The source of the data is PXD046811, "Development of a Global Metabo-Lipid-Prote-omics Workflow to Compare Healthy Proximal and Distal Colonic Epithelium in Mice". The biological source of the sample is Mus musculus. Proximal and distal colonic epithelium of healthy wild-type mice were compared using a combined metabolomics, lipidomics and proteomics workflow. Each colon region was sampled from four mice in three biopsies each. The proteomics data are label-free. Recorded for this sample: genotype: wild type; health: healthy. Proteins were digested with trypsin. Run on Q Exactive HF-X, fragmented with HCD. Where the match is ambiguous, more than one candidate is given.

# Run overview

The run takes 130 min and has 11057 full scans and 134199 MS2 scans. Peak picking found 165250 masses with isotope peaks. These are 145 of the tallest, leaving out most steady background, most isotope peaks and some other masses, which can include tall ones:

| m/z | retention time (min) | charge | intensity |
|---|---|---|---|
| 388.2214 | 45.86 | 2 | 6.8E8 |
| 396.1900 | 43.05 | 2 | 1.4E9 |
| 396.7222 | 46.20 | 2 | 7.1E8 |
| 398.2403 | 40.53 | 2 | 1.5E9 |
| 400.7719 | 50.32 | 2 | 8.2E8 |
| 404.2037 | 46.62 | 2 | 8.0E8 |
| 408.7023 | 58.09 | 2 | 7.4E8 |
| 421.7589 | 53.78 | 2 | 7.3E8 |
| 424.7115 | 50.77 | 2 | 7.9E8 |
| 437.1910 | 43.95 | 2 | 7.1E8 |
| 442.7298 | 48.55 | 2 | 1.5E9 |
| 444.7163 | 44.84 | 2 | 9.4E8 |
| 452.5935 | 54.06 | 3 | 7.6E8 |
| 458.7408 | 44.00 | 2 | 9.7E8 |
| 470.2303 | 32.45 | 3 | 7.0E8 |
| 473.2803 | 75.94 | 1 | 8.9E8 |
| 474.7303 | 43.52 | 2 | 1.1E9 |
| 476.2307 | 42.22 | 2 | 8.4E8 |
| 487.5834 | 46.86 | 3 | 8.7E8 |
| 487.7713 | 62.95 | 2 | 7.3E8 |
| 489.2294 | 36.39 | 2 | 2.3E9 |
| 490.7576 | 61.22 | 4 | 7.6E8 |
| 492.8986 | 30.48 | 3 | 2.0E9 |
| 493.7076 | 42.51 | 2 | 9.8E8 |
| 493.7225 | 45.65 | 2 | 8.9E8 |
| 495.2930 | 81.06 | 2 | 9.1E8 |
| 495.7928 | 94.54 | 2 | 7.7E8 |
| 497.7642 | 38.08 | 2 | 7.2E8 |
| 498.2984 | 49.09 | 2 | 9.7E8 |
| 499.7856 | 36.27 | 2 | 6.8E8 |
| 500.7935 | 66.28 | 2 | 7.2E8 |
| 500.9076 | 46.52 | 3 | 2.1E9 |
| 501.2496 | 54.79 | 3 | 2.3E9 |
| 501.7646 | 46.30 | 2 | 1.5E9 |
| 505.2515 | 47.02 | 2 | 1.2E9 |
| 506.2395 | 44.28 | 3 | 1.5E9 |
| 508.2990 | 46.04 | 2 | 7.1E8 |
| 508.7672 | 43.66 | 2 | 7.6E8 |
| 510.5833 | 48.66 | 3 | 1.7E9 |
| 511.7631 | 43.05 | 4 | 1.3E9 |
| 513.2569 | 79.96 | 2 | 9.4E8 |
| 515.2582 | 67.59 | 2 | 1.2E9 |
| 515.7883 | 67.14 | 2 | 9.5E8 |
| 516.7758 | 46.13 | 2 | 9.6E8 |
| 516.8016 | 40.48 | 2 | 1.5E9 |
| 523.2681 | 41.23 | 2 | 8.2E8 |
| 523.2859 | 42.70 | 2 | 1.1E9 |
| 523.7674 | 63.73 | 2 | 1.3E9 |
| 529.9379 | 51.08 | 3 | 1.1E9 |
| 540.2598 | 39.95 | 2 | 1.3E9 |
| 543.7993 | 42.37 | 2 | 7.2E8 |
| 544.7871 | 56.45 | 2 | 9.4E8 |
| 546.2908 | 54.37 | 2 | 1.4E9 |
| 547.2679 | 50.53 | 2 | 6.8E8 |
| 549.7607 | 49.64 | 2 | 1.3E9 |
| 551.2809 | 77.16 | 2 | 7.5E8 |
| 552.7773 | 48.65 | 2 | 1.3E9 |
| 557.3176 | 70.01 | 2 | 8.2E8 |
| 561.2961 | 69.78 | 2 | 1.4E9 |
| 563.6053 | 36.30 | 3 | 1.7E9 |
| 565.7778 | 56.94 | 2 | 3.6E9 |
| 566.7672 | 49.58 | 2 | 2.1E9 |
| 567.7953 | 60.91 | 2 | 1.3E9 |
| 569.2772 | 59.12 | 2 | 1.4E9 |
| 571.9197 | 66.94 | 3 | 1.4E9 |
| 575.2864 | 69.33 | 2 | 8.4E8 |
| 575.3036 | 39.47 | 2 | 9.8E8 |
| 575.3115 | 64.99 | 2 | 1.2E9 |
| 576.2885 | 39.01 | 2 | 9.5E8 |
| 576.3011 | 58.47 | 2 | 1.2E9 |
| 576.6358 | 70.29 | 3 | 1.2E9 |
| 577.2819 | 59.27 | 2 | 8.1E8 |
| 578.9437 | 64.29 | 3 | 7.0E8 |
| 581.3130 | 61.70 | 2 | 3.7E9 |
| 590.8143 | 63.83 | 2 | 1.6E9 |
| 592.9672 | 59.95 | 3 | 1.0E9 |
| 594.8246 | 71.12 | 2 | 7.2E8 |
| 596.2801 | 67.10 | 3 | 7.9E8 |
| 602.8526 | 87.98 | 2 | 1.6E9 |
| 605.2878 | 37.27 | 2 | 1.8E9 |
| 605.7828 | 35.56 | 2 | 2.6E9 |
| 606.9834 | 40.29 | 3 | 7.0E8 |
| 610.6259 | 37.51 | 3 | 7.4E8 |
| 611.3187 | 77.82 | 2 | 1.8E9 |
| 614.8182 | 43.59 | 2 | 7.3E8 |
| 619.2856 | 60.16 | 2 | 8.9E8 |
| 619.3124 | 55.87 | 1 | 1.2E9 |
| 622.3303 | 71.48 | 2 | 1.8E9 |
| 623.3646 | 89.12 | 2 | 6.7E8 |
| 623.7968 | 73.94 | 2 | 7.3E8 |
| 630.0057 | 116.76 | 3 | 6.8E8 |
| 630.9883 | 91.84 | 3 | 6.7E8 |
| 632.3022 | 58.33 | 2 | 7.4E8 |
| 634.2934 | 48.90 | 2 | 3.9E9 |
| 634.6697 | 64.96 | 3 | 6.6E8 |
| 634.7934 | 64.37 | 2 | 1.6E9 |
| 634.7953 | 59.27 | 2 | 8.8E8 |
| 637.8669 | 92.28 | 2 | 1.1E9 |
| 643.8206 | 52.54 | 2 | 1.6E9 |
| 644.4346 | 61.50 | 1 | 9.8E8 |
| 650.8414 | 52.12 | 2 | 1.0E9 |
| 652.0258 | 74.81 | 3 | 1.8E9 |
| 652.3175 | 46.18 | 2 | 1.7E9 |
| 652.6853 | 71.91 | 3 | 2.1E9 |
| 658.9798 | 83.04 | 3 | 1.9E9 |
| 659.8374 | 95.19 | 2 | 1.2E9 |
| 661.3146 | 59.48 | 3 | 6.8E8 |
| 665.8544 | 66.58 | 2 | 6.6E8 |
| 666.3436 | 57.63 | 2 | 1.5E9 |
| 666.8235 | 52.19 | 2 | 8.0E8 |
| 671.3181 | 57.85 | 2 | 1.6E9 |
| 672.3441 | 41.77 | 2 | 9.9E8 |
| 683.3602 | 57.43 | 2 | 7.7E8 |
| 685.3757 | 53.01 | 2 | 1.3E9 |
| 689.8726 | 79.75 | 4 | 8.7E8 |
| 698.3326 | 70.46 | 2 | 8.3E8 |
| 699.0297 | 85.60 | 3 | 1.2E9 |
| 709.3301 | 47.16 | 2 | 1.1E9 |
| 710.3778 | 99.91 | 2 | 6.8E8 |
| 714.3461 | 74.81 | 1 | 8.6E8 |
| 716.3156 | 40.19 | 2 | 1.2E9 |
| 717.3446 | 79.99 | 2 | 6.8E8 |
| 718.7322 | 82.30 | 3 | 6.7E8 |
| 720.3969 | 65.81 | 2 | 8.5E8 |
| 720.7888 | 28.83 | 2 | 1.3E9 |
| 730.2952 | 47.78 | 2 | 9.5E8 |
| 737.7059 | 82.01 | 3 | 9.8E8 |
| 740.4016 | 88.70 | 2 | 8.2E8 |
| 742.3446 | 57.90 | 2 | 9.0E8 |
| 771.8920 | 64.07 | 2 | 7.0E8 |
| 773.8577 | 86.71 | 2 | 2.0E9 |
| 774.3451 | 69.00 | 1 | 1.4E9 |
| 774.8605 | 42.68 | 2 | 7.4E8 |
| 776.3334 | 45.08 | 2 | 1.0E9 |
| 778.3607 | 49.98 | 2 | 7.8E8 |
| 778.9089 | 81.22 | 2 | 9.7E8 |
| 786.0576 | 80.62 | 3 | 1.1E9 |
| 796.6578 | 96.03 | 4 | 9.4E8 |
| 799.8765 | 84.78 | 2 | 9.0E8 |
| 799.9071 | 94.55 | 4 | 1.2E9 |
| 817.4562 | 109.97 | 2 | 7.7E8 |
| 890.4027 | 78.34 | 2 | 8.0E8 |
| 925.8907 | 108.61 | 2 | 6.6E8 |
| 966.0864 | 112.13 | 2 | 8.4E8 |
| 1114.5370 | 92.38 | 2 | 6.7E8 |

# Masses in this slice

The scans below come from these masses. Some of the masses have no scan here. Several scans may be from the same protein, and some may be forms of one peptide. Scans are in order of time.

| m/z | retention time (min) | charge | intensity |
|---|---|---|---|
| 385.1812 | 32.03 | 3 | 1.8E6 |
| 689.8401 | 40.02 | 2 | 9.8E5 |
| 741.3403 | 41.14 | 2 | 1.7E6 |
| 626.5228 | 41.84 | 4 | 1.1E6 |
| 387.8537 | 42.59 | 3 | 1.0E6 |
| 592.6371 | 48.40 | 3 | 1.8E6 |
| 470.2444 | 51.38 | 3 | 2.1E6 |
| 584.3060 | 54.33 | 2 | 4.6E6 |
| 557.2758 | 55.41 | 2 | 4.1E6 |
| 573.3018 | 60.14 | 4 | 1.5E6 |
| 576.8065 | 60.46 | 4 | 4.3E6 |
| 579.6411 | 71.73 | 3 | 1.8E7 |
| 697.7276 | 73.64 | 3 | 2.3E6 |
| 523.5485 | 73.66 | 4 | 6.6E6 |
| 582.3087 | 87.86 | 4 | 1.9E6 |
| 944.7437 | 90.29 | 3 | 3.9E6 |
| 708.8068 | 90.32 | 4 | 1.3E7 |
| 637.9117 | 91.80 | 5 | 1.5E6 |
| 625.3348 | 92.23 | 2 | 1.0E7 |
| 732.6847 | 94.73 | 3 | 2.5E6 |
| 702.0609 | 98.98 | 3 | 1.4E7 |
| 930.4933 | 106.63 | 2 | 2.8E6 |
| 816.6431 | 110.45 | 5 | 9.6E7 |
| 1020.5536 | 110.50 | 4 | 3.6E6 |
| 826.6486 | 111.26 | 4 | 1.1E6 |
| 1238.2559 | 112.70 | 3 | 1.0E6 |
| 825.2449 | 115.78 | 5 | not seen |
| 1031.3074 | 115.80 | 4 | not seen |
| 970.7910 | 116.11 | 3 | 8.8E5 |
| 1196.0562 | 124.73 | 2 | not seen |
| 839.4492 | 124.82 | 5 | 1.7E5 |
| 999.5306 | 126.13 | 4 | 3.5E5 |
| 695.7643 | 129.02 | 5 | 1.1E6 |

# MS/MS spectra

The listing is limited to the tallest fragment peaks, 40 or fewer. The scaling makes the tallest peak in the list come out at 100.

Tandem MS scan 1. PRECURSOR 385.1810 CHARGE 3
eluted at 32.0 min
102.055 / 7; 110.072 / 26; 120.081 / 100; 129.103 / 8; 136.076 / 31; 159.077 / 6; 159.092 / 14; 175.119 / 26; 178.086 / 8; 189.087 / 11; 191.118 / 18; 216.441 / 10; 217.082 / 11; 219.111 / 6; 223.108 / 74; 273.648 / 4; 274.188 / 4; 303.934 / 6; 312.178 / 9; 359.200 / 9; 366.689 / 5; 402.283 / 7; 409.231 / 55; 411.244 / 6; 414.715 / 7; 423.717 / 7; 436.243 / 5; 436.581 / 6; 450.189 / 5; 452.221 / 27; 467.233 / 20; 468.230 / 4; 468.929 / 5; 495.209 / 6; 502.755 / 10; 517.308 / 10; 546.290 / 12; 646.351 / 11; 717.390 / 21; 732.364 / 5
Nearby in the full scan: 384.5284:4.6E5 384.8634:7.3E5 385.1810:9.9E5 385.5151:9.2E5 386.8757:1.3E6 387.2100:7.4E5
Proposed peptide: SYGNWHPHR
ID confidence: 99%
Competing matches: nothing close
Assignments: 223.108 a2, 409.231 y3, 136.076 Y immonium, 452.221 y7^2, 110.072 H immonium, 175.119 y1, 159.092 W immonium, 546.290 y4, 312.178 y2, 495.209 internal GNWH, 732.364 y5, 366.689 y5^2, 273.648 y4^2
Apparently also in the isolation window: FASEAEDKVR, charge 3, m/z 384.53; its peaks: 219.111 b2, 274.188 y2, 402.283 y3, 517.308 y4, 646.351 y5, 717.390 y6

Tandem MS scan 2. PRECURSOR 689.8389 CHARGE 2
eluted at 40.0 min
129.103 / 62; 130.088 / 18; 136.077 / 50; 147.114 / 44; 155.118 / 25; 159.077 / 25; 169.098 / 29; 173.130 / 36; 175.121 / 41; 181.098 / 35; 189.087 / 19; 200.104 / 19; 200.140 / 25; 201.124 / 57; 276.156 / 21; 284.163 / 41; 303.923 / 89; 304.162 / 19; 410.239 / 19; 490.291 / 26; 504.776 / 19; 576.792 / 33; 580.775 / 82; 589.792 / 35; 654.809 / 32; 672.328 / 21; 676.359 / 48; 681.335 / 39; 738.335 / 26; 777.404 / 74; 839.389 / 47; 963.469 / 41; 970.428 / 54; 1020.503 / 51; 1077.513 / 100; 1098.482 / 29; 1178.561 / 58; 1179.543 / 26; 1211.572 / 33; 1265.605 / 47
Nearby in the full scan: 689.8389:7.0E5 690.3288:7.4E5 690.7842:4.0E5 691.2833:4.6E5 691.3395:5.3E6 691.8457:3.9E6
Proposed peptide: ISTGGGETGETLQ(deam)K
ID confidence: 99%
Competing matches: nothing close
Assignments: 1077.513 y11, 580.775 y12-H2O^2, 777.404 y7, 129.103 y1-H2O, 1178.561 y12, 201.124 b2, 676.359 y6, 1265.605 y13, 147.114 y1, 963.469 y9, 284.163 b3-H2O, 681.335 precursor-NH3^2, 173.130 a2, 490.291 y4, 159.077 internal TG, 276.156 y2, 189.087 internal ST, 130.088 y1-NH3

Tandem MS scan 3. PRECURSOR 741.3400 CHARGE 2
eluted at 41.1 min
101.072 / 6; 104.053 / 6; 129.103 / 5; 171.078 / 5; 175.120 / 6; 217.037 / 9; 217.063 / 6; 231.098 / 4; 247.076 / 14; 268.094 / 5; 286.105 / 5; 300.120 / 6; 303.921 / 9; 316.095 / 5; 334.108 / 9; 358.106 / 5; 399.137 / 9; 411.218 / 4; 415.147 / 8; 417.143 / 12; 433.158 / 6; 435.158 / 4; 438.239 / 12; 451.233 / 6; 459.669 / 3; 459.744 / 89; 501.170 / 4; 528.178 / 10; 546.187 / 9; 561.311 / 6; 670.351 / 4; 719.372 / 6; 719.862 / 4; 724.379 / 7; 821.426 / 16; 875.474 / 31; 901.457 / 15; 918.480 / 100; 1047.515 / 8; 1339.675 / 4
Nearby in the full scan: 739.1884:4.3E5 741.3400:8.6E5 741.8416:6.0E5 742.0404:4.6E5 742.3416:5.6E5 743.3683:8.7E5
Proposed peptide: MDSTEPPYSQK(carb)R
ID confidence: 90%
Competing matches: nothing close
Assignments: 918.480 y7, 459.744 y7^2, 821.426 y6, 901.457 y7-NH3, 247.076 b2, 417.143 b4-H2O, 546.187 b5-H2O, 334.108 b3, 1047.515 y8, 724.379 y5, 433.158 internal DSTE, 101.072 Q immonium, 175.120 y1, 451.233 y7-NH3^2, 561.311 y4, 104.053 M immonium, 316.095 b3-H2O, 411.218 y6^2, 435.158 b4, 231.098 internal TE

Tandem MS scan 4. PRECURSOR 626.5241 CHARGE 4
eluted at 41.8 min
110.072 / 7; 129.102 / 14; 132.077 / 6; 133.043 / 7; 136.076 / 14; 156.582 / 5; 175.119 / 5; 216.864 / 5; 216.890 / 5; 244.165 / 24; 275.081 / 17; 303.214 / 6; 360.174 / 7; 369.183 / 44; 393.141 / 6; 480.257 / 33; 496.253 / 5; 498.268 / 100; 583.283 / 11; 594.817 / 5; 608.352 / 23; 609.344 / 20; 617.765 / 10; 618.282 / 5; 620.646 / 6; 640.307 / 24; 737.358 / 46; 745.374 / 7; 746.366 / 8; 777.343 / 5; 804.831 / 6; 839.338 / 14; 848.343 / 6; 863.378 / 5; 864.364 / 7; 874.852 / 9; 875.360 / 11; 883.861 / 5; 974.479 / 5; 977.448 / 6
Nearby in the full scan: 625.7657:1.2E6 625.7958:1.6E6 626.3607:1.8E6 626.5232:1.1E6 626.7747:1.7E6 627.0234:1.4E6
Proposed peptide: NC(cam)NLSHC(cam)PIAHSGC(cam)SAPGSASYR
ID confidence: 90%
Competing matches: nothing close
Assignments: 737.358 y7, 369.183 y7^2, 640.307 y6, 275.081 b2, 136.076 Y immonium, 839.338 b15-H2O^2, 583.283 y5, 875.360 b16-H2O^2+i, 874.852 b16-H2O^2, 110.072 H immonium, 360.174 y7-H2O^2, 133.043 C(cam) immonium, 804.831 b14^2, 848.343 b15^2, 496.253 y4, 883.861 b16^2, 175.119 y1

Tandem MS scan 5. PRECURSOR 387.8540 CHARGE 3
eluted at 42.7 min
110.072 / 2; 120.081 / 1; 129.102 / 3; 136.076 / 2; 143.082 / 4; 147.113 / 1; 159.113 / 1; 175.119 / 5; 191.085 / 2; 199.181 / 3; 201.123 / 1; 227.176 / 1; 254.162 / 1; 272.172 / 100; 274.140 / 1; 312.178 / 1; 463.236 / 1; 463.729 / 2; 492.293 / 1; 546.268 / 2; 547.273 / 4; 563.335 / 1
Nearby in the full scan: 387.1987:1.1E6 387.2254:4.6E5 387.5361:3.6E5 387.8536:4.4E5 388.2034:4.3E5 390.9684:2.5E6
Proposed peptide: SMQN(deam)HAAVFR
ID confidence: 55%
Competing matches: SMQ(deam)NHAAVFR (prob. 10%)
Assignments (first sequence): 175.119 y1, 110.072 H immonium, 463.729 y8-NH3^2, 191.085 a2, 120.081 F immonium, 492.293 y4, 563.335 y5

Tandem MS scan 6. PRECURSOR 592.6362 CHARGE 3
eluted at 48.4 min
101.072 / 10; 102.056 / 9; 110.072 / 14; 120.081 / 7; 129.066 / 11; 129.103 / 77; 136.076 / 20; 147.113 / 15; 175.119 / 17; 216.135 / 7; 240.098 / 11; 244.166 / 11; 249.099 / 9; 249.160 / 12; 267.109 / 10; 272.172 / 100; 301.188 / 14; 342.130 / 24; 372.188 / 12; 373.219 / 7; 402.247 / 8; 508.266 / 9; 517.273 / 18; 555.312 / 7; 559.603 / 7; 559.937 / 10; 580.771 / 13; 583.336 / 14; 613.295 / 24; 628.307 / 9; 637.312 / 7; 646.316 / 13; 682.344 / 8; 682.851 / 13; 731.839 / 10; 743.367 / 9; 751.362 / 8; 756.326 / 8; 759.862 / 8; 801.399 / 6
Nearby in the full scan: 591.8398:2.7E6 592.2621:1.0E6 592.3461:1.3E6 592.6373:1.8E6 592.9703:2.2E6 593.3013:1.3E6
Proposed peptide: EHVDKAIELQPEDPR
ID confidence: 90%
Competing matches: nothing close
Assignments: 272.172 y2, 613.295 y5, 342.130 internal PED, 175.119 y1, 110.072 H immonium, 267.109 b2, 101.072 Q immonium, 249.099 b2-H2O, 102.056 a1, 801.399 b14^2

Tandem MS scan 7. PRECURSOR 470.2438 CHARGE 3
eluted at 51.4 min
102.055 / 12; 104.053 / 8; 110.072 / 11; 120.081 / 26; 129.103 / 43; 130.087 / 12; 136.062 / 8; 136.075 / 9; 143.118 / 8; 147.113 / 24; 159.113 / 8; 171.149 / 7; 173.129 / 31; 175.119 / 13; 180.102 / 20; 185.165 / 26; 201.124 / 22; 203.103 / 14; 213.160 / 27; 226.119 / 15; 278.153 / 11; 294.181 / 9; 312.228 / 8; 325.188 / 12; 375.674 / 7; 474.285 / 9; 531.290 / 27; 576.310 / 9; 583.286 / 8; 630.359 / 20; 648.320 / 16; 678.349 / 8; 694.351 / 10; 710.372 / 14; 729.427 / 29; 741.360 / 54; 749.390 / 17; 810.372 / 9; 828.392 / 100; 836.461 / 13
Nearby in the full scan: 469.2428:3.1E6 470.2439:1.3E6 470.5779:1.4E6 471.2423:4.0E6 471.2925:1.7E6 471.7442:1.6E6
Proposed peptide: IM(ox)GDKVASEALMK
ID confidence: 90%
Competing matches: nothing close
Assignments: 129.103 y1-H2O, 147.113 y1, 749.390 y7, 648.320 y12^2, 102.055 E immonium, 130.087 y1-NH3, 278.153 y2, 678.349 y6, 104.053 M immonium

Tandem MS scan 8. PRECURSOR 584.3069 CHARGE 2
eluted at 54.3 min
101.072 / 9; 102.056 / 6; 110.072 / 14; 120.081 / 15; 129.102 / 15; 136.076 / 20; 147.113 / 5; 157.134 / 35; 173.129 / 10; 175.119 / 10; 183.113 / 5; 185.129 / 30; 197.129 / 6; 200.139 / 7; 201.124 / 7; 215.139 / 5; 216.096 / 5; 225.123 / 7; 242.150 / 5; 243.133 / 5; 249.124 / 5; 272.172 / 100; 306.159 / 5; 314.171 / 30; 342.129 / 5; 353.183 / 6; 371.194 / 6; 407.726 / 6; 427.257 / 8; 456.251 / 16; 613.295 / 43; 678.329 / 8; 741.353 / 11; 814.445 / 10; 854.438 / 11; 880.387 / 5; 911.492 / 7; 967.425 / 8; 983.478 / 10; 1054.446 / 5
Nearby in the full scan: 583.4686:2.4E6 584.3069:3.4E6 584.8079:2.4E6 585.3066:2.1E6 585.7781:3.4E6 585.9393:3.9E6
Compared with scan 6, the neutral mass is about 608.29 Da lighter. Shared peaks include that scan's y1, y2 and y5.
Proposed peptide: AIELQPEDPR
ID confidence: 99%
Competing matches: nothing close
Assignments: 272.172 y2, 613.295 y5, 157.134 a2, 185.129 b2, 314.171 b3, 854.438 y7, 741.353 y6, 175.119 y1, 983.478 y8, 101.072 Q immonium, 427.257 b4, 225.123 internal IE-H2O, 353.183 internal ELQ-H2O, 102.056 E immonium, 371.194 internal ELQ, 242.150 internal LQ, 243.133 internal IE, 215.139 internal IE-CO, 342.129 internal PED

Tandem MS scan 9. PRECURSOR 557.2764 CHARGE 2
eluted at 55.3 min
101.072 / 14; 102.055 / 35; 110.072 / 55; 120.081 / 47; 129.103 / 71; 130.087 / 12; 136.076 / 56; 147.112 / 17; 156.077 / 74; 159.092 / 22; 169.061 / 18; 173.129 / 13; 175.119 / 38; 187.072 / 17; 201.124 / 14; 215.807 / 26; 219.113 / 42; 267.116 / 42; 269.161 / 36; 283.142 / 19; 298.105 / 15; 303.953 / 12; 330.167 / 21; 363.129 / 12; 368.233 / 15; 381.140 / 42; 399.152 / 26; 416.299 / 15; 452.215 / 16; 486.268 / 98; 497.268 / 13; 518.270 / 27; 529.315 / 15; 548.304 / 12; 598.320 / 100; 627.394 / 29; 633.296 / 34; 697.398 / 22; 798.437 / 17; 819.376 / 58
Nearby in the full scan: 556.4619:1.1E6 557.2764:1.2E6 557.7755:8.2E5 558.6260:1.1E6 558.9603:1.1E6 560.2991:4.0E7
Proposed peptide: EGETVTEVIH
ID confidence: 99%
Competing matches: nothing close
Assignments: 598.320 y5, 156.077 y1, 110.072 H immonium, 269.161 y2, 102.055 a1, 399.152 b4-H2O, 330.167 internal ETV, 169.061 b2-H2O, 798.437 y7, 187.072 b2, 298.105 b3-H2O, 368.233 y3, 497.268 y4

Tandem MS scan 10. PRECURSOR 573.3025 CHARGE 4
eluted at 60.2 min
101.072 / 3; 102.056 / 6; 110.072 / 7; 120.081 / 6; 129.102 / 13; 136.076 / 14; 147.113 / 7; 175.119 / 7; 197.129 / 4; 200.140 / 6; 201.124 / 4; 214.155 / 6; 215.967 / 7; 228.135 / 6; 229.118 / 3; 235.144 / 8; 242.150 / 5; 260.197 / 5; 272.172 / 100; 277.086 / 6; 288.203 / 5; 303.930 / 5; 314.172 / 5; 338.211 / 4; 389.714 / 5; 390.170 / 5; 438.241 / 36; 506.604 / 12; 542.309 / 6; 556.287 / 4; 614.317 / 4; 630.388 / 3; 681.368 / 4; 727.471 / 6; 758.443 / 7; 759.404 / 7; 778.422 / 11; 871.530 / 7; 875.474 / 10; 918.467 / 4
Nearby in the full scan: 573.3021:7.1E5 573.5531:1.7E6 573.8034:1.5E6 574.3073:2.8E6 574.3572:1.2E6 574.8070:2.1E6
Proposed peptide: QLIVGVNKMDSTEPPYSQKR
ID confidence: 90%
Competing matches: nothing close
Assignments: 438.241 y7^2, 136.076 Y immonium, 778.422 y6, 875.474 y7, 175.119 y1, 102.056 E immonium, 214.155 a2, 389.714 y6^2, 242.150 b2, 681.368 y5, 338.211 b3-NH3, 101.072 a1

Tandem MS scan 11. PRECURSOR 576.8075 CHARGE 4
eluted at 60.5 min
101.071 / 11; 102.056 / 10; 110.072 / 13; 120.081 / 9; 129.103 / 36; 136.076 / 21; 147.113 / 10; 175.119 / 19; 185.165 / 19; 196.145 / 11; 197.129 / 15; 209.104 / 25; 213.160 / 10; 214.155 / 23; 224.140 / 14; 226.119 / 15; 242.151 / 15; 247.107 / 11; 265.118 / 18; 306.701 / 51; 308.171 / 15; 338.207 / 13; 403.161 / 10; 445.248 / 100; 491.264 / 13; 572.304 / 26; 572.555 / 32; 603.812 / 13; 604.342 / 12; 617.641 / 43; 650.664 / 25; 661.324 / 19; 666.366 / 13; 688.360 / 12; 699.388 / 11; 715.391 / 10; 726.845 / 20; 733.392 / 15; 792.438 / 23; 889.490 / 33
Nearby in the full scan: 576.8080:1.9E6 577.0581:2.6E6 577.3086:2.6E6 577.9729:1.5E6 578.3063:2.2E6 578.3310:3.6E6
Proposed peptide: QLIVGVNKMDSTEPPYSQK(me)R
ID confidence: 35%
Competing matches: nothing close
Assignments: 445.248 y7^2, 617.641 y16^3, 889.490 y7, 572.555 precursor-NH3^4, 572.304 precursor-H2O^4, 650.664 y17^3, 792.438 y6, 214.155 a2, 136.076 Y immonium, 726.845 y12^2, 661.324 y11^2, 185.165 internal IV-CO, 175.119 y1, 242.151 b2, 224.140 b2-H2O, 338.207 b3-NH3, 603.812 y10^2, 688.360 y18^3, 101.071 a1, 102.056 E immonium, 213.160 internal IV

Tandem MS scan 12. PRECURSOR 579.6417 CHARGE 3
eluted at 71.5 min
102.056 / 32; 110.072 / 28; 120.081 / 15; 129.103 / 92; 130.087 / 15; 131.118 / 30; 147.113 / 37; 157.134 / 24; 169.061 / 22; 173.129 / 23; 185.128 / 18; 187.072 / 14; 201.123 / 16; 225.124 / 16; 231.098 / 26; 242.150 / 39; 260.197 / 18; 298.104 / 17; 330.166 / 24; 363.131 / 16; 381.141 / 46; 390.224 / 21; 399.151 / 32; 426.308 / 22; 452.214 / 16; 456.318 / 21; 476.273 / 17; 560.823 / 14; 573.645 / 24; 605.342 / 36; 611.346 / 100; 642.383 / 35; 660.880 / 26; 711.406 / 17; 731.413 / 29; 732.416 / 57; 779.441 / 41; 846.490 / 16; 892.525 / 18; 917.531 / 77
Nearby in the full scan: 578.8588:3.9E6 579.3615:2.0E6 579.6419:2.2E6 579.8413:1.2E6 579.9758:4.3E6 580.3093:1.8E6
Against scan 9, this peptide measures about 623.37 Da heavier. Recurring here: that scan's b2. Shifted by that mass: that scan's y1 to 779.441 (y7 here), y2 to 892.525 (y8 here).
Proposed peptide: EGETVTEVIHGEPVIK
ID confidence: 99%
Competing matches: nothing close
Assignments: 611.346 y11^2, 129.103 y1-H2O, 779.441 y7, 147.113 y1, 642.383 y6, 102.056 a1, 399.151 b4-H2O, 110.072 H immonium, 231.098 internal ET, 660.880 y12^2, 330.166 internal ETV, 173.129 internal TV-CO, 169.061 b2-H2O, 390.224 y7^2, 456.318 y4, 892.525 y8, 260.197 y2, 298.104 b3-H2O, 711.406 y13^2, 201.123 internal TV, 130.087 y1-NH3, 187.072 b2, 560.823 y10^2

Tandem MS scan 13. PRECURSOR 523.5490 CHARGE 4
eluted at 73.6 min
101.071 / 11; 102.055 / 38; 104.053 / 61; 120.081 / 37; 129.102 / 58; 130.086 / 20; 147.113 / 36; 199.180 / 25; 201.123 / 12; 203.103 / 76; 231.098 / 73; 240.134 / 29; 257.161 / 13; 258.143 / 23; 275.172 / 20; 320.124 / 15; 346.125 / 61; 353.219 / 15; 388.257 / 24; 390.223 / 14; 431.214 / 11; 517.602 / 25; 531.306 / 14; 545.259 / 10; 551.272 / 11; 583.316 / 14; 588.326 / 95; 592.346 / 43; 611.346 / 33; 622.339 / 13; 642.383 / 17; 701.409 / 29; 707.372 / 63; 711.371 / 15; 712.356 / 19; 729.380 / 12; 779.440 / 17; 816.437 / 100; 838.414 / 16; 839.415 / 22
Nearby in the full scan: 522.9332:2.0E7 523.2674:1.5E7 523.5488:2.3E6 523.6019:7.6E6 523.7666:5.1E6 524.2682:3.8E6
Relative to scan 12, the neutral mass is about 354.26 Da heavier. Recurring here: that scan's y1, y6, y7, y7^2 and y11^2.
Proposed peptide: LIKEGETVTEVIHGEPVIK
ID confidence: 90%
Competing matches: nothing close
Assignments: 129.102 y1-H2O, 102.055 E immonium, 147.113 y1, 611.346 y11^2, 199.180 a2, 130.086 y1-NH3, 779.440 y7, 642.383 y6, 390.223 y7^2, 622.339 y17^3
Apparently also in the isolation window: QKITEEMDGFLQK, charge 3, m/z 522.93; its peaks: 257.161 b2, 275.172 y2, 388.257 y3, 592.346 y5, 707.372 y6, 729.380 b6, 838.414 y7

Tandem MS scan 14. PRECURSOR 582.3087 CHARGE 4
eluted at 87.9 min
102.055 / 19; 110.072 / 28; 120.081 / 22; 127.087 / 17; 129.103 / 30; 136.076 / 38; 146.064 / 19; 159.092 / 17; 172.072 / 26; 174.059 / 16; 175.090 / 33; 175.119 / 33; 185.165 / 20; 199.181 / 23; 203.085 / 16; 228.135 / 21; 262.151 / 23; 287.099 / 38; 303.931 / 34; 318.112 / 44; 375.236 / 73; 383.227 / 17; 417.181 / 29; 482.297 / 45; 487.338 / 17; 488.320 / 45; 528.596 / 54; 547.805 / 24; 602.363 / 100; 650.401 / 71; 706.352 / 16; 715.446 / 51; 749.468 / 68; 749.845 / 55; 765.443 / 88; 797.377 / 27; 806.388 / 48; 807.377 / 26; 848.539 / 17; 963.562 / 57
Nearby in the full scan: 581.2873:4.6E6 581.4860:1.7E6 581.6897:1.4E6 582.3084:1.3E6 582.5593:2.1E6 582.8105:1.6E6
Proposed peptide: (ac)-MESHKPSTSKDDLILNIISR
ID confidence: 90%
Competing matches: nothing close
Assignments: 602.363 y5, 375.236 y3, 749.845 b13^2, 715.446 y6, 806.388 b14^2, 488.320 y4, 175.119 y1, 110.072 H immonium, 797.377 b14-H2O^2, 262.151 y2, 102.055 E immonium, 146.064 a1, 174.059 b1

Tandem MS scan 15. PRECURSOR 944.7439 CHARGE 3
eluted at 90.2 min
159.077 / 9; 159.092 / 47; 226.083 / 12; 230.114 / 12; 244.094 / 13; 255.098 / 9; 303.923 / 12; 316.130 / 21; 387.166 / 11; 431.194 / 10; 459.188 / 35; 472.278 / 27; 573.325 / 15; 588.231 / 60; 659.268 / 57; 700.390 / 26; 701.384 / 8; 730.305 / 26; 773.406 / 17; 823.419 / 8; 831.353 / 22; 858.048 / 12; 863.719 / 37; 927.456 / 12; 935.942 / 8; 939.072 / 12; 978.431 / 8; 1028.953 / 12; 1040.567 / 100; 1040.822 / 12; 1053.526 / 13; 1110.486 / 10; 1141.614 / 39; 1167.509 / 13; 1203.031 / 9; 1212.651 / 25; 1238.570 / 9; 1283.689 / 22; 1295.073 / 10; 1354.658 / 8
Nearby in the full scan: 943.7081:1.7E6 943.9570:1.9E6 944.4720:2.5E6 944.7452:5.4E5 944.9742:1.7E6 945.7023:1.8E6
Proposed peptide: ENPSANYTTMMKEEMDHSVSPFMR
ID confidence: 90%
Competing matches: nothing close
Assignments: 863.719 y22^3, 1167.509 y19^2, 244.094 b2, 1028.953 y17^2, 939.072 precursor-NH3^3, 226.083 b2-H2O, 1110.486 y18^2, 1295.073 y22^2, 1203.031 y20^2, 823.419 y7, 978.431 b9

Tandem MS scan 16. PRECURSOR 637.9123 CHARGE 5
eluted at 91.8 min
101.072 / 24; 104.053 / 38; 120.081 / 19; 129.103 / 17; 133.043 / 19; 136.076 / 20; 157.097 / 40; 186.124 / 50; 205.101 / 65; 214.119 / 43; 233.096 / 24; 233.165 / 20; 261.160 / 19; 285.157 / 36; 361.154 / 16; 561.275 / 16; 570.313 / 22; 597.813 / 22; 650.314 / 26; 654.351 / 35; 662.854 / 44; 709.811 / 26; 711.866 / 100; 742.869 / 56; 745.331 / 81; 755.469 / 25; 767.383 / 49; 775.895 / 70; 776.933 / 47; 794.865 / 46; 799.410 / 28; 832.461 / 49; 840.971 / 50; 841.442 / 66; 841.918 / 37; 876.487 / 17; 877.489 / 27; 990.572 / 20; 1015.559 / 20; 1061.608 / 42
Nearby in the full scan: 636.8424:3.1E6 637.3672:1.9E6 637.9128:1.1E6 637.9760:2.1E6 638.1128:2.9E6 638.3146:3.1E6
Proposed peptide: KGDESAAC(cam)HLWYAVLC(cam)GQLAEHEGISKR
ID confidence: 90%
Competing matches: nothing close
Assignments: 745.331 b13^2, 742.869 y13^2, 186.124 b2, 794.865 b14^2, 662.854 y12^2, 799.410 y14^2, 709.811 b12^2, 101.072 Q immonium, 570.313 y10^2, 136.076 Y immonium, 133.043 C(cam) immonium

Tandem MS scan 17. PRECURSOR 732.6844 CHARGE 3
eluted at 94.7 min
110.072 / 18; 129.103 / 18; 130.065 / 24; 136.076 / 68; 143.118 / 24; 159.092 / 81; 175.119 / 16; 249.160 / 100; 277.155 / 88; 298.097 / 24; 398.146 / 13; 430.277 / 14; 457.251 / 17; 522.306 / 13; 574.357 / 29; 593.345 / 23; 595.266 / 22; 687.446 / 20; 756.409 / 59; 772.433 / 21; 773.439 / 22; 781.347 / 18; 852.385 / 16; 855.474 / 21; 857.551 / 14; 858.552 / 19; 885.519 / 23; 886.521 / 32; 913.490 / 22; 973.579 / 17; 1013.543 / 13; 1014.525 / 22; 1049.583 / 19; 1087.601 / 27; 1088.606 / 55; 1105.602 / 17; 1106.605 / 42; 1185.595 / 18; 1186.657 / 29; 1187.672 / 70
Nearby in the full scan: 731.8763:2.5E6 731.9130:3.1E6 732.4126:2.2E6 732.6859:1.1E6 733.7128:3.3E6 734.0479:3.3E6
Proposed peptide: HC(cam)PSLWAGTN(deam)GGTVYAFSLR at M+1
ID confidence: 90%
Competing matches: nothing close
Assignments: 159.092 W immonium, 136.076 Y immonium, 756.409 y6, 298.097 b2, 593.345 y5, 595.266 b5, 855.474 y7, 110.072 H immonium, 781.347 b6, 1185.595 y11, 175.119 y1, 852.385 b7, 522.306 y4, 1013.543 y9

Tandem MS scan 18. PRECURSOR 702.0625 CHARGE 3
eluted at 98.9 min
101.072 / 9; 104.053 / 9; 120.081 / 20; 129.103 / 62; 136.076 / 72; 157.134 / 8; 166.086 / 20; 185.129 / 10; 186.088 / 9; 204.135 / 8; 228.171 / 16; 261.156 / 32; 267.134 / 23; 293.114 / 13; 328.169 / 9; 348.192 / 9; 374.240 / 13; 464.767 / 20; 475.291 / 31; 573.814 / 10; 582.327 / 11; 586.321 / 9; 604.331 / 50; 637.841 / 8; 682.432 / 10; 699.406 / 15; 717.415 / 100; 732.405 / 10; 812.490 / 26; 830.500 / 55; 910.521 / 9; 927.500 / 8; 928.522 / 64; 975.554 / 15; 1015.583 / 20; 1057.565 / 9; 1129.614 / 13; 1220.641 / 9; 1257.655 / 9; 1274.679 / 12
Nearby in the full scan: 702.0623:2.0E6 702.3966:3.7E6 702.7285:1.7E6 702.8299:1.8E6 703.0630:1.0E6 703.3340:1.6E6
Proposed peptide: VKVGLSDLYNGQILETIGGK
ID confidence: 99%
Competing matches: nothing close
Assignments: 717.415 y7, 136.076 Y immonium, 129.103 y1-H2O, 830.500 y8, 604.331 y6, 261.156 y3, 475.291 y5, 812.490 b8, 1015.583 y10, 228.171 b2, 699.406 b7, 975.554 b9, 374.240 y4, 1129.614 y11, 1274.679 b12, 573.814 b11^2, 586.321 y6-H2O, 186.088 internal GQ, 1257.655 b12-NH3, 101.072 Q immonium, 204.135 y2, 637.841 b12^2

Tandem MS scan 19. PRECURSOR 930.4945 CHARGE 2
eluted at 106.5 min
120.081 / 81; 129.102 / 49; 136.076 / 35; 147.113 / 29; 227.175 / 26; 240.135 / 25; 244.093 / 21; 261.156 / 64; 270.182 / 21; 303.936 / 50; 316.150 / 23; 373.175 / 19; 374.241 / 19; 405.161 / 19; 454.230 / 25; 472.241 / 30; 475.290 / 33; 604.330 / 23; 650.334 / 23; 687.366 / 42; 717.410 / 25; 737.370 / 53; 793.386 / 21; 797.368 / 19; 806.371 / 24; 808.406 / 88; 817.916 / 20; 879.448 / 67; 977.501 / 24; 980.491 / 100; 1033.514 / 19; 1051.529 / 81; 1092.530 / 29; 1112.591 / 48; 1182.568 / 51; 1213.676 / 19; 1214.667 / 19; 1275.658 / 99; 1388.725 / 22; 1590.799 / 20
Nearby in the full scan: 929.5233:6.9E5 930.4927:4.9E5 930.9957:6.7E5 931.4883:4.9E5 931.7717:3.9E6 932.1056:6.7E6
Proposed peptide: VGLSDLYN(-nh3)GQILETIGGK
ID confidence: 45%
Competing matches: VGLSDLYNGQ(-nh3)ILETIGGK (prob. 30%)
Assignments (first sequence): 1275.658 y12, 261.156 y3, 129.102 a2, 1112.591 y11, 136.076 Y immonium, 475.290 y5, 472.241 b5, 147.113 y1, 454.230 b5-H2O, 717.410 y7, 604.330 y6, 316.150 internal LSD, 270.182 b3, 1590.799 y15, 374.241 y4

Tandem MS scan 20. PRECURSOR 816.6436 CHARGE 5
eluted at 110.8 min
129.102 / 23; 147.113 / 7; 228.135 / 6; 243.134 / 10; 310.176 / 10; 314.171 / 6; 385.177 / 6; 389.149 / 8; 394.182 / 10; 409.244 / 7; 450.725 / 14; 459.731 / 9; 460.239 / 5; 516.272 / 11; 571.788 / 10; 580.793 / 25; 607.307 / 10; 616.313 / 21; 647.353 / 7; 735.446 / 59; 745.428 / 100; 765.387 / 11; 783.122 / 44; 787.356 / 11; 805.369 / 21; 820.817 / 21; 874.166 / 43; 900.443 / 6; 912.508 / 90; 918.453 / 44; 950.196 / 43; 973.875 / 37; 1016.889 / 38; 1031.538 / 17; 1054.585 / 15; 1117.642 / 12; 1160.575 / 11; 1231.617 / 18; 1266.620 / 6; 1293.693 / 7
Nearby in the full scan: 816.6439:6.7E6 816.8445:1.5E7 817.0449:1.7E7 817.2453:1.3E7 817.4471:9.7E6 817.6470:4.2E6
Proposed peptide: KDGSASGTTLLEALDC(cam)ILPPTRPTDKPLRLPLQDVYK
ID confidence: 90%
Competing matches: nothing close
Assignments: 745.428 y19^3, 912.508 y23^3, 735.446 y12^2, 783.122 y20^3, 918.453 b10, 874.166 y22^3, 950.196 y24^3, 1016.889 y26^3, 973.875 y25^3, 580.793 b12^2, 129.102 y1-H2O, 820.817 y21^3, 616.313 b13^2, 805.369 b9, 1231.617 b13, 1031.538 b11, 1054.585 y27^3, 450.725 b10-H2O^2, 1117.642 y19^2, 787.356 b9-H2O, 1160.575 b12, 516.272 b11^2, 607.307 b13-H2O^2, 310.176 y2, 394.182 b9-H2O^2, 243.134 internal LE, 571.788 b12-H2O^2, 459.731 b10^2, 389.149 internal LDC(cam), 409.244 y3, 147.113 y1, 900.443 b10-H2O, 314.171 internal LEA

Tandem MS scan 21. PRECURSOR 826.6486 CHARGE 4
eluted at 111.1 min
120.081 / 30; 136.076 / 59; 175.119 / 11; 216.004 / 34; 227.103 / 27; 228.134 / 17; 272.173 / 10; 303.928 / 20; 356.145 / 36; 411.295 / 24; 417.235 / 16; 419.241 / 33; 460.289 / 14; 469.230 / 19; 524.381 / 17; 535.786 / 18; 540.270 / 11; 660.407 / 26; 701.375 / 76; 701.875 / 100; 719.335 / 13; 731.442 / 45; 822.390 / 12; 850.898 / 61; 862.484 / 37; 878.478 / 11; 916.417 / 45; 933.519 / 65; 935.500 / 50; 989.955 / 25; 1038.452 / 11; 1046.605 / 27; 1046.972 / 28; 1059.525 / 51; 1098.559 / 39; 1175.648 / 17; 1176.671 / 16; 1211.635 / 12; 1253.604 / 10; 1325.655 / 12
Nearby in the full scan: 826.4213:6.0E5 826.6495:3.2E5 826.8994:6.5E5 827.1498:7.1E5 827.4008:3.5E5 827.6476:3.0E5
Proposed peptide: LITHGLGGEGYLNFMGNEFGHPEWLDFPR
ID confidence: 90%
Competing matches: nothing close
Assignments: 850.898 y14^2, 136.076 Y immonium, 1059.525 y8, 935.500 b10, 916.417 y15^2, 1098.559 b11, 419.241 y3, 120.081 F immonium, 1046.972 y17^2, 227.103 internal PE, 989.955 y16^2, 228.134 internal LN, 1211.635 b12, 822.390 y13^2, 878.478 b9, 1038.452 y17-NH3^2, 175.119 y1, 1253.604 y10, 272.173 y2

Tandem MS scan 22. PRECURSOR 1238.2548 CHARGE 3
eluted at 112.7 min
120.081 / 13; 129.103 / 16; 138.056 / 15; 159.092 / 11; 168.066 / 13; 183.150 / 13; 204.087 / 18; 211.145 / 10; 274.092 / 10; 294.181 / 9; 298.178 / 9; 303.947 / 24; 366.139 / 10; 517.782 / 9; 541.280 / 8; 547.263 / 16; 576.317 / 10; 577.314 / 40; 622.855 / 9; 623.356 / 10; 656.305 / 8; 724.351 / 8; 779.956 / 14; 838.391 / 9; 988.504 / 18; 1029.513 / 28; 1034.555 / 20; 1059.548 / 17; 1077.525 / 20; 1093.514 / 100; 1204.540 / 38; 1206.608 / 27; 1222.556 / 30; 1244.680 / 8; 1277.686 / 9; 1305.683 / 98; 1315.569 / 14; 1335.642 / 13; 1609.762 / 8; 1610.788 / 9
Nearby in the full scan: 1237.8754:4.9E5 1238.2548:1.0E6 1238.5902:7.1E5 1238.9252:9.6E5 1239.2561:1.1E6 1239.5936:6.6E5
Proposed peptide: KIGYNPDTVAFVPISGWN(deam)GDNMLEPSANM(ox)PWFK
ID confidence: 65%
Competing matches: KIGYNPDTVAFVPISGWNGDN(deam)MLEPSANM(ox)PWFK (prob. 10%)
Assignments (first sequence): 1093.514 y9, 1305.683 b12, 577.314 y4, 1204.540 y21^2, 1222.556 y10, 1029.513 y9-CH4SO, 1206.608 b11, 988.504 b9, 1059.548 b10, 547.263 y9^2, 129.103 y1-H2O, 120.081 F immonium, 1335.642 y11, 183.150 internal PI-CO, 159.092 W immonium, 211.145 internal PI, 576.317 b5, 298.178 internal PIS, 838.391 y6, 1277.686 a12, 294.181 y2, 656.305 internal PISGWN(deam), 724.351 y5, 541.280 internal PISGW

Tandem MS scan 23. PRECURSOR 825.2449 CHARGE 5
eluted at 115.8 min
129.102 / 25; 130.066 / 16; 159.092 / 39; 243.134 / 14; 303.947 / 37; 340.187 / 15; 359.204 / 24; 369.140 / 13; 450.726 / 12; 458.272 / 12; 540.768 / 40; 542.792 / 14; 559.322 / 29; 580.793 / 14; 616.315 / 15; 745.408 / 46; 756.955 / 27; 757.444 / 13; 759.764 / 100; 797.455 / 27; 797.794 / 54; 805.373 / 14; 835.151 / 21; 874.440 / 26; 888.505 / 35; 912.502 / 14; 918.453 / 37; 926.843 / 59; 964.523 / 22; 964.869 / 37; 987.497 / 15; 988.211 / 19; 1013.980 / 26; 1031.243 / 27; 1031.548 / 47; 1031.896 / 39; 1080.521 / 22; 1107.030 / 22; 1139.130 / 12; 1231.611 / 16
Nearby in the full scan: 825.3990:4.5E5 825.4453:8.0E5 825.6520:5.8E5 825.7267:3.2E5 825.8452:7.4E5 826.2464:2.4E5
Proposed peptide: KDGSASGTTLLEALDC(cam)ILPPTRPTDK(carb)PLRLPLQDVYK
ID confidence: 20%
Competing matches: KDGSASGTTLLEALDC(cam)ILPPTRPTDKPLRLPLQDVYK(carb) (prob. 15%)
Assignments (first sequence): 759.764 y19^3, 926.843 y23^3, 797.794 y20^3+i, 1031.548 b11, 918.453 b10, 888.505 y22^3, 797.455 y20^3, 1031.243 y26^3, 756.955 y12^2, 129.102 y1-H2O, 964.523 y24^3, 835.151 y21^3, 988.211 y25^3, 1231.611 b13, 616.315 b13^2, 580.793 b12^2, 805.373 b9, 243.134 internal LE, 450.726 b10-H2O^2, 1139.130 y19^2

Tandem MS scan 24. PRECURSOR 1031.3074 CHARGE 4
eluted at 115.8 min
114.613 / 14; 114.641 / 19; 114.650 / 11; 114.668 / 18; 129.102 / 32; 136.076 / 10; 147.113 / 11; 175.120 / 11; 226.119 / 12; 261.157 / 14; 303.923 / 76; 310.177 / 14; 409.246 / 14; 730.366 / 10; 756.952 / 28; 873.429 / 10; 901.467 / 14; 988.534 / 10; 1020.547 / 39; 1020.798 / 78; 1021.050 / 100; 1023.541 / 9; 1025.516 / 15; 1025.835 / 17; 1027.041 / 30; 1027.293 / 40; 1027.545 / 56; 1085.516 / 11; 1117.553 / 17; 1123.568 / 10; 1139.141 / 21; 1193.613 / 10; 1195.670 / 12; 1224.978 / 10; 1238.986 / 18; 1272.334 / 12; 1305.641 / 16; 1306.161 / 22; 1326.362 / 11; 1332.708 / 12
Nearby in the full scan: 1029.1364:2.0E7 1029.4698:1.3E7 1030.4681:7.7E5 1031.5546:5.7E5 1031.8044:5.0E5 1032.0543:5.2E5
Proposed peptide: KDGSASGTTLLEALDC(cam)ILPPTRPTDK(carb)PLRLPLQDVYK
ID confidence: 30%
Competing matches: nothing close
Assignments: 1027.545 precursor-NH3^4+2i, 1027.293 precursor-NH3^4+i, 129.102 y1-H2O, 1027.041 precursor-NH3^4, 756.952 y12^2, 1139.141 y19^2, 409.246 y3, 310.177 y2, 226.119 b2-H2O, 1195.670 y20^2, 147.113 y1, 730.366 b15^2, 136.076 Y immonium

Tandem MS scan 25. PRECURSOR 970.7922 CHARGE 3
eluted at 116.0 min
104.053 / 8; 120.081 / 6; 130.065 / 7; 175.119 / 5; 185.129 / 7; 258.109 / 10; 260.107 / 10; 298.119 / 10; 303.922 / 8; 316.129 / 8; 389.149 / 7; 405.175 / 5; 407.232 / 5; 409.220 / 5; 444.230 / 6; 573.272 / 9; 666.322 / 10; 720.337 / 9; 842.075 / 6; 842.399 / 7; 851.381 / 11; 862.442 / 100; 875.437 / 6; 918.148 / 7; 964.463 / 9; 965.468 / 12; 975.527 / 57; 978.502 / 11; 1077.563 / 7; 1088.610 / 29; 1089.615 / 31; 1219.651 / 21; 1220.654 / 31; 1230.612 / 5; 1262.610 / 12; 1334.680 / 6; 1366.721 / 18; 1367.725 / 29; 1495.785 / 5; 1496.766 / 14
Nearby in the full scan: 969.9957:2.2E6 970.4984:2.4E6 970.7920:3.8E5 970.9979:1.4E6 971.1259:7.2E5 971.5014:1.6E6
Proposed peptide: EWAPGAEGVFLTGEFSGWNPFSHPYK
ID confidence: 60%
Competing matches: nothing close
Assignments: 1262.610 y23^2, 298.119 b2-H2O, 316.129 b2, 875.437 y7, 120.081 F immonium, 407.232 y3
Apparently also in the isolation window: LAMQEFMILPVGAESFR, charge 2, m/z 970.00; its peaks: 175.119 y1, 185.129 b2, 409.220 y3, 444.230 b4, 573.272 b5, 666.322 y6, 720.337 b6, 851.381 b7, 862.442 y8, 964.463 b8, 975.527 y9, 1088.610 y10, 1219.651 y11, 1366.721 y12

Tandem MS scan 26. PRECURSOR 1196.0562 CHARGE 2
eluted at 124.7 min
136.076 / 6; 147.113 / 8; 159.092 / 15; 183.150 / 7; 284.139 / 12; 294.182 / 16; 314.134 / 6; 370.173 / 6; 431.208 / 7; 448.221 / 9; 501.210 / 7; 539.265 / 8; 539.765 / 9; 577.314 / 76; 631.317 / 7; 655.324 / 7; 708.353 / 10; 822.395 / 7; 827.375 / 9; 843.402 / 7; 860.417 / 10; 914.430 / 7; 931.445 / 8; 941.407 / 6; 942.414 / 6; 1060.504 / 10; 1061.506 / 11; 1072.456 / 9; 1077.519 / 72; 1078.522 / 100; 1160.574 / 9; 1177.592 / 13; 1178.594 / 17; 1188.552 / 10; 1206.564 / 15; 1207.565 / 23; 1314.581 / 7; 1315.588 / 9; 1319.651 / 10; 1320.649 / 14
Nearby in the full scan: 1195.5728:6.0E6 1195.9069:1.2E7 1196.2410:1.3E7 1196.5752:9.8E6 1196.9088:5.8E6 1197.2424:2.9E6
Proposed peptide: PISGWNGDNMLEPSANMPWFK
ID confidence: 99%
Competing matches: nothing close
Assignments: 577.314 y4, 1077.519 y9, 294.182 y2, 159.092 W immonium, 1206.564 y10, 1320.649 y11+i, 284.139 internal PW, 1061.506 y9-NH3+i, 708.353 y5, 1319.651 y11, 1060.504 y9-NH3, 1188.552 y10-H2O, 1315.588 b12+i, 1072.456 b10, 827.375 b8, 147.113 y1, 822.395 y6, 183.150 a2, 1314.581 b12, 431.208 internal PWF, 655.324 b6, 942.414 b9+i, 314.134 internal EPS, 941.407 b9, 370.173 internal PSAN

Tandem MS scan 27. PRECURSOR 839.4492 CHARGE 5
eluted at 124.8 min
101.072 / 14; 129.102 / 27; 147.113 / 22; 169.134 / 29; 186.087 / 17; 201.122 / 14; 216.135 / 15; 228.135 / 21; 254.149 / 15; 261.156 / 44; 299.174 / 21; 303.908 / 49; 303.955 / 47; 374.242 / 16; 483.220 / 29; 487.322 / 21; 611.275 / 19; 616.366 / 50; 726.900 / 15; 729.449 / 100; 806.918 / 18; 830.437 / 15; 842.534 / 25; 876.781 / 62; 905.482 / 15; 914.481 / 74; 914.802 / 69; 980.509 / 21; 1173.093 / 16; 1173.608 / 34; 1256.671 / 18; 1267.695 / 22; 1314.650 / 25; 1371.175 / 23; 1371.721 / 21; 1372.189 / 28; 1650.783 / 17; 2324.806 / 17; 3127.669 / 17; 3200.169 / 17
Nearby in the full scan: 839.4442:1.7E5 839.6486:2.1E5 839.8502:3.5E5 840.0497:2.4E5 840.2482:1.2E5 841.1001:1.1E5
Proposed peptide: SKESDIMTTN(deam)GVIHVVDKLLYPADIPVGNDQLLELLNK
ID confidence: 60%
Competing matches: nothing close
Assignments: 729.449 y6, 914.481 b25^3, 876.781 b24^3, 616.366 y5, 261.156 y2, 483.220 internal PVGND, 129.102 y1-H2O, 842.534 y7, 1314.650 b24^2, 147.113 y1, 487.322 y4, 228.135 internal LN, 611.275 internal PVGNDQ, 1256.671 y11, 374.242 y3, 1173.093 b21^2, 726.900 y13^2, 216.135 b2, 254.149 internal PVG, 101.072 Q immonium

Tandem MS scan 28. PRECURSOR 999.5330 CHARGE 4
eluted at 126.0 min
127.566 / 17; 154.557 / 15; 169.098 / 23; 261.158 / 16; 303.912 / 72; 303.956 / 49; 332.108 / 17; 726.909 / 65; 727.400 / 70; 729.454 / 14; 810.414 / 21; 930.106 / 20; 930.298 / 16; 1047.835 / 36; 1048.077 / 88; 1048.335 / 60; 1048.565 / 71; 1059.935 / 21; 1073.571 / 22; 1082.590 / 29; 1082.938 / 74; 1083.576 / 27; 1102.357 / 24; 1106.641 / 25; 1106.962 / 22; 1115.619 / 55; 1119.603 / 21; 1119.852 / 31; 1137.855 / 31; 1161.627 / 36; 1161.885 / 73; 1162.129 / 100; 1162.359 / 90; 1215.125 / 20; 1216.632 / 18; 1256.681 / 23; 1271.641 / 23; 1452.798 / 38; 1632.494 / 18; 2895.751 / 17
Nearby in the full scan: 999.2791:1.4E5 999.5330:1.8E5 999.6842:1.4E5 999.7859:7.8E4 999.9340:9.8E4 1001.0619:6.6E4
Proposed peptide: ESDIM(ox)TTN(deam)GVIHVVDKLLYPADIPVGNDQLLELLNK at M+1
ID confidence: 35%
Competing matches: ESDIM(ox)TTNGVIHVVDKLLYPADIPVGNDQLLELLNK at M+2 (prob. 20%)
Assignments (first sequence): 726.909 y13^2, 1452.798 y13, 1271.641 b23^2, 1256.681 y11, 810.414 b22^3, 1119.603 y20^2, 332.108 b3, 261.158 y2, 729.454 y6

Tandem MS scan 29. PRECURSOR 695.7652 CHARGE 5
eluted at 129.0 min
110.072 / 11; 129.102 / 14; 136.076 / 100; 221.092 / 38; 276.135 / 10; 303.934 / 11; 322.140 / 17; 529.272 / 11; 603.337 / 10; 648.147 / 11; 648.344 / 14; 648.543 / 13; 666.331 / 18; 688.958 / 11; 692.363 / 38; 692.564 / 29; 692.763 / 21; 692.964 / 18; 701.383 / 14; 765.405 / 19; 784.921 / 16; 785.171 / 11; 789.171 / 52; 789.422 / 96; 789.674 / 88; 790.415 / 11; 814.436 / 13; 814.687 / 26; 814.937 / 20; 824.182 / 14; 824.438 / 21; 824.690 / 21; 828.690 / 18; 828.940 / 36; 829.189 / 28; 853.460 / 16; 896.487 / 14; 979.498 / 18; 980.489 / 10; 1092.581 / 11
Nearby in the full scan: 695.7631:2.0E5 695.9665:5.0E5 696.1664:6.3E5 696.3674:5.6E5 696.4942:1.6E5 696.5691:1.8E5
Proposed peptide: YGTPEELKELVDTAHSMGIVVLLDVVHSHASK
ID confidence: 90%
Competing matches: nothing close
Assignments: 136.076 Y immonium, 692.363 precursor-NH3^5, 221.092 b2, 692.564 precursor-NH3^5+i, 692.763 precursor-NH3^5+2i, 765.405 y7, 979.498 y9, 692.964 precursor-NH3^5+3i, 666.331 y6, 322.140 b3, 896.487 y17^2, 129.102 y1-H2O, 1092.581 y10, 110.072 H immonium, 529.272 y5, 603.337 y11^2

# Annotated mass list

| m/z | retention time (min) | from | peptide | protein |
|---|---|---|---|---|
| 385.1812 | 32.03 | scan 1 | SYGNWHPHR | Llgl2 |
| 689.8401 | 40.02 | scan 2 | ISTGGGETGETLQ(deam)K | Postn |
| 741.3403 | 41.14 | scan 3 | MDSTEPPYSQK(carb)R | Eef1a1 |
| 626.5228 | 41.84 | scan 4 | NC(cam)NLSHC(cam)PIAHSGC(cam)SAPGSASYR | Vgll4 |
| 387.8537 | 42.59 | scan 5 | SMQN(deam)HAAVFR (uncertain) | Sdha, if the peptide is right |
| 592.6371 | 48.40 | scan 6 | EHVDKAIELQPEDPR | Rmdn3 |
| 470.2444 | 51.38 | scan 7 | IM(ox)GDKVASEALMK | Postn |
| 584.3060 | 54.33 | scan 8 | AIELQPEDPR | Rmdn3 |
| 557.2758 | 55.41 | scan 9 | EGETVTEVIH | Postn |
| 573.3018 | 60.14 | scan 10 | QLIVGVNKMDSTEPPYSQKR | Eef1a1 |
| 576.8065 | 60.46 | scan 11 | QLIVGVNKMDSTEPPYSQK(me)R (only a guess) | Eef1a1, if the peptide is right |
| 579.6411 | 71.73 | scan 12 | EGETVTEVIHGEPVIK | Postn |
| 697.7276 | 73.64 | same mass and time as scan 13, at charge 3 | LIKEGETVTEVIHGEPVIK | Postn |
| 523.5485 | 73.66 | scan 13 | LIKEGETVTEVIHGEPVIK | Postn |
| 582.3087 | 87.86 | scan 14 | (ac)-MESHKPSTSKDDLILNIISR | Tmem126a |
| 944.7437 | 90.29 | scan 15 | ENPSANYTTMMKEEMDHSVSPFMR | Sult1d1 |
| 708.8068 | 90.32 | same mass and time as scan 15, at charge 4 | ENPSANYTTMMKEEMDHSVSPFMR | Sult1d1 |
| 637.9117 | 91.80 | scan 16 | KGDESAAC(cam)HLWYAVLC(cam)GQLAEHEGISKR | Rmdn3 |
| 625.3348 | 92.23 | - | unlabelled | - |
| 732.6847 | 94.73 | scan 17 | HC(cam)PSLWAGTN(deam)GGTVYAFSLR at M+1 | Llgl2 |
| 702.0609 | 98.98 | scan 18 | VKVGLSDLYNGQILETIGGK | Postn |
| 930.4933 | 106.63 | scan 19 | VGLSDLYN(-nh3)GQILETIGGK (only a guess) | Postn, if the peptide is right |
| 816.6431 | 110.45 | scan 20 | KDGSASGTTLLEALDC(cam)ILPPTRPTDKPLRLPLQDVYK | Eef1a1 |
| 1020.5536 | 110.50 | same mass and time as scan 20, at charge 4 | KDGSASGTTLLEALDC(cam)ILPPTRPTDKPLRLPLQDVYK | Eef1a1 |
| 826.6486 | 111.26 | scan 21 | LITHGLGGEGYLNFMGNEFGHPEWLDFPR | Gbe1 |
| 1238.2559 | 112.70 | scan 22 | KIGYNPDTVAFVPISGWN(deam)GDNMLEPSANM(ox)PWFK (uncertain) | Eef1a1, if the peptide is right |
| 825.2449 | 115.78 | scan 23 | KDGSASGTTLLEALDC(cam)ILPPTRPTDK(carb)PLRLPLQDVYK (only a guess) | Eef1a1, if the peptide is right |
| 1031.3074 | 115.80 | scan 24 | KDGSASGTTLLEALDC(cam)ILPPTRPTDK(carb)PLRLPLQDVYK (only a guess) | Eef1a1, if the peptide is right |
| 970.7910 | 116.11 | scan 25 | EWAPGAEGVFLTGEFSGWNPFSHPYK (uncertain) | Gbe1, if the peptide is right |
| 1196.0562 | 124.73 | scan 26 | PISGWNGDNMLEPSANMPWFK | Eef1a1 |
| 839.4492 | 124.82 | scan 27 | SKESDIMTTN(deam)GVIHVVDKLLYPADIPVGNDQLLELLNK (uncertain) | Postn, if the peptide is right |
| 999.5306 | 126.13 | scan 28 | ESDIM(ox)TTN(deam)GVIHVVDKLLYPADIPVGNDQLLELLNK at M+1 (only a guess) | Postn, if the peptide is right |
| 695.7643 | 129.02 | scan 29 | YGTPEELKELVDTAHSMGIVVLLDVVHSHASK | Gbe1 |

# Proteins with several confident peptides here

- Scans 1 and 17: 2 peptides of LLGL scribble cell polarity complex component 2 (Llgl2, Q3TJ91). These scans cover residues 731-750 and 1006-1014 of its 1027 residues.
- Scans 2, 7, 9, 12, 13 and 18: 6 peptides of Periostin (Postn, Q62009). These scans cover residues 292-304, 438-457, 715-733 and 767-780 of its 838 residues. Scans 19, 27 and 28 may belong here too.
- Scans 3, 10, 20 and 26: 4 peptides of Elongation factor 1-alpha 1 (Eef1a1, P10126). These scans cover residues 147-166, 192-212 and 219-255 of its 462 residues. Scans 11, 22, 23 and 24 may belong here too.
- Scans 6, 8 and 16: 3 peptides of Regulator of microtubule dynamics protein 3 (Rmdn3, Q3UJU9). These scans cover residues 315-342 and 351-365 of its 470 residues.
- Scans 21 and 29: 2 peptides of 1,4-alpha-glucan-branching enzyme (Gbe1, Q9D6Y9). These scans cover residues 263-294 and 525-553 of its 702 residues. Scan 25 may belong here too.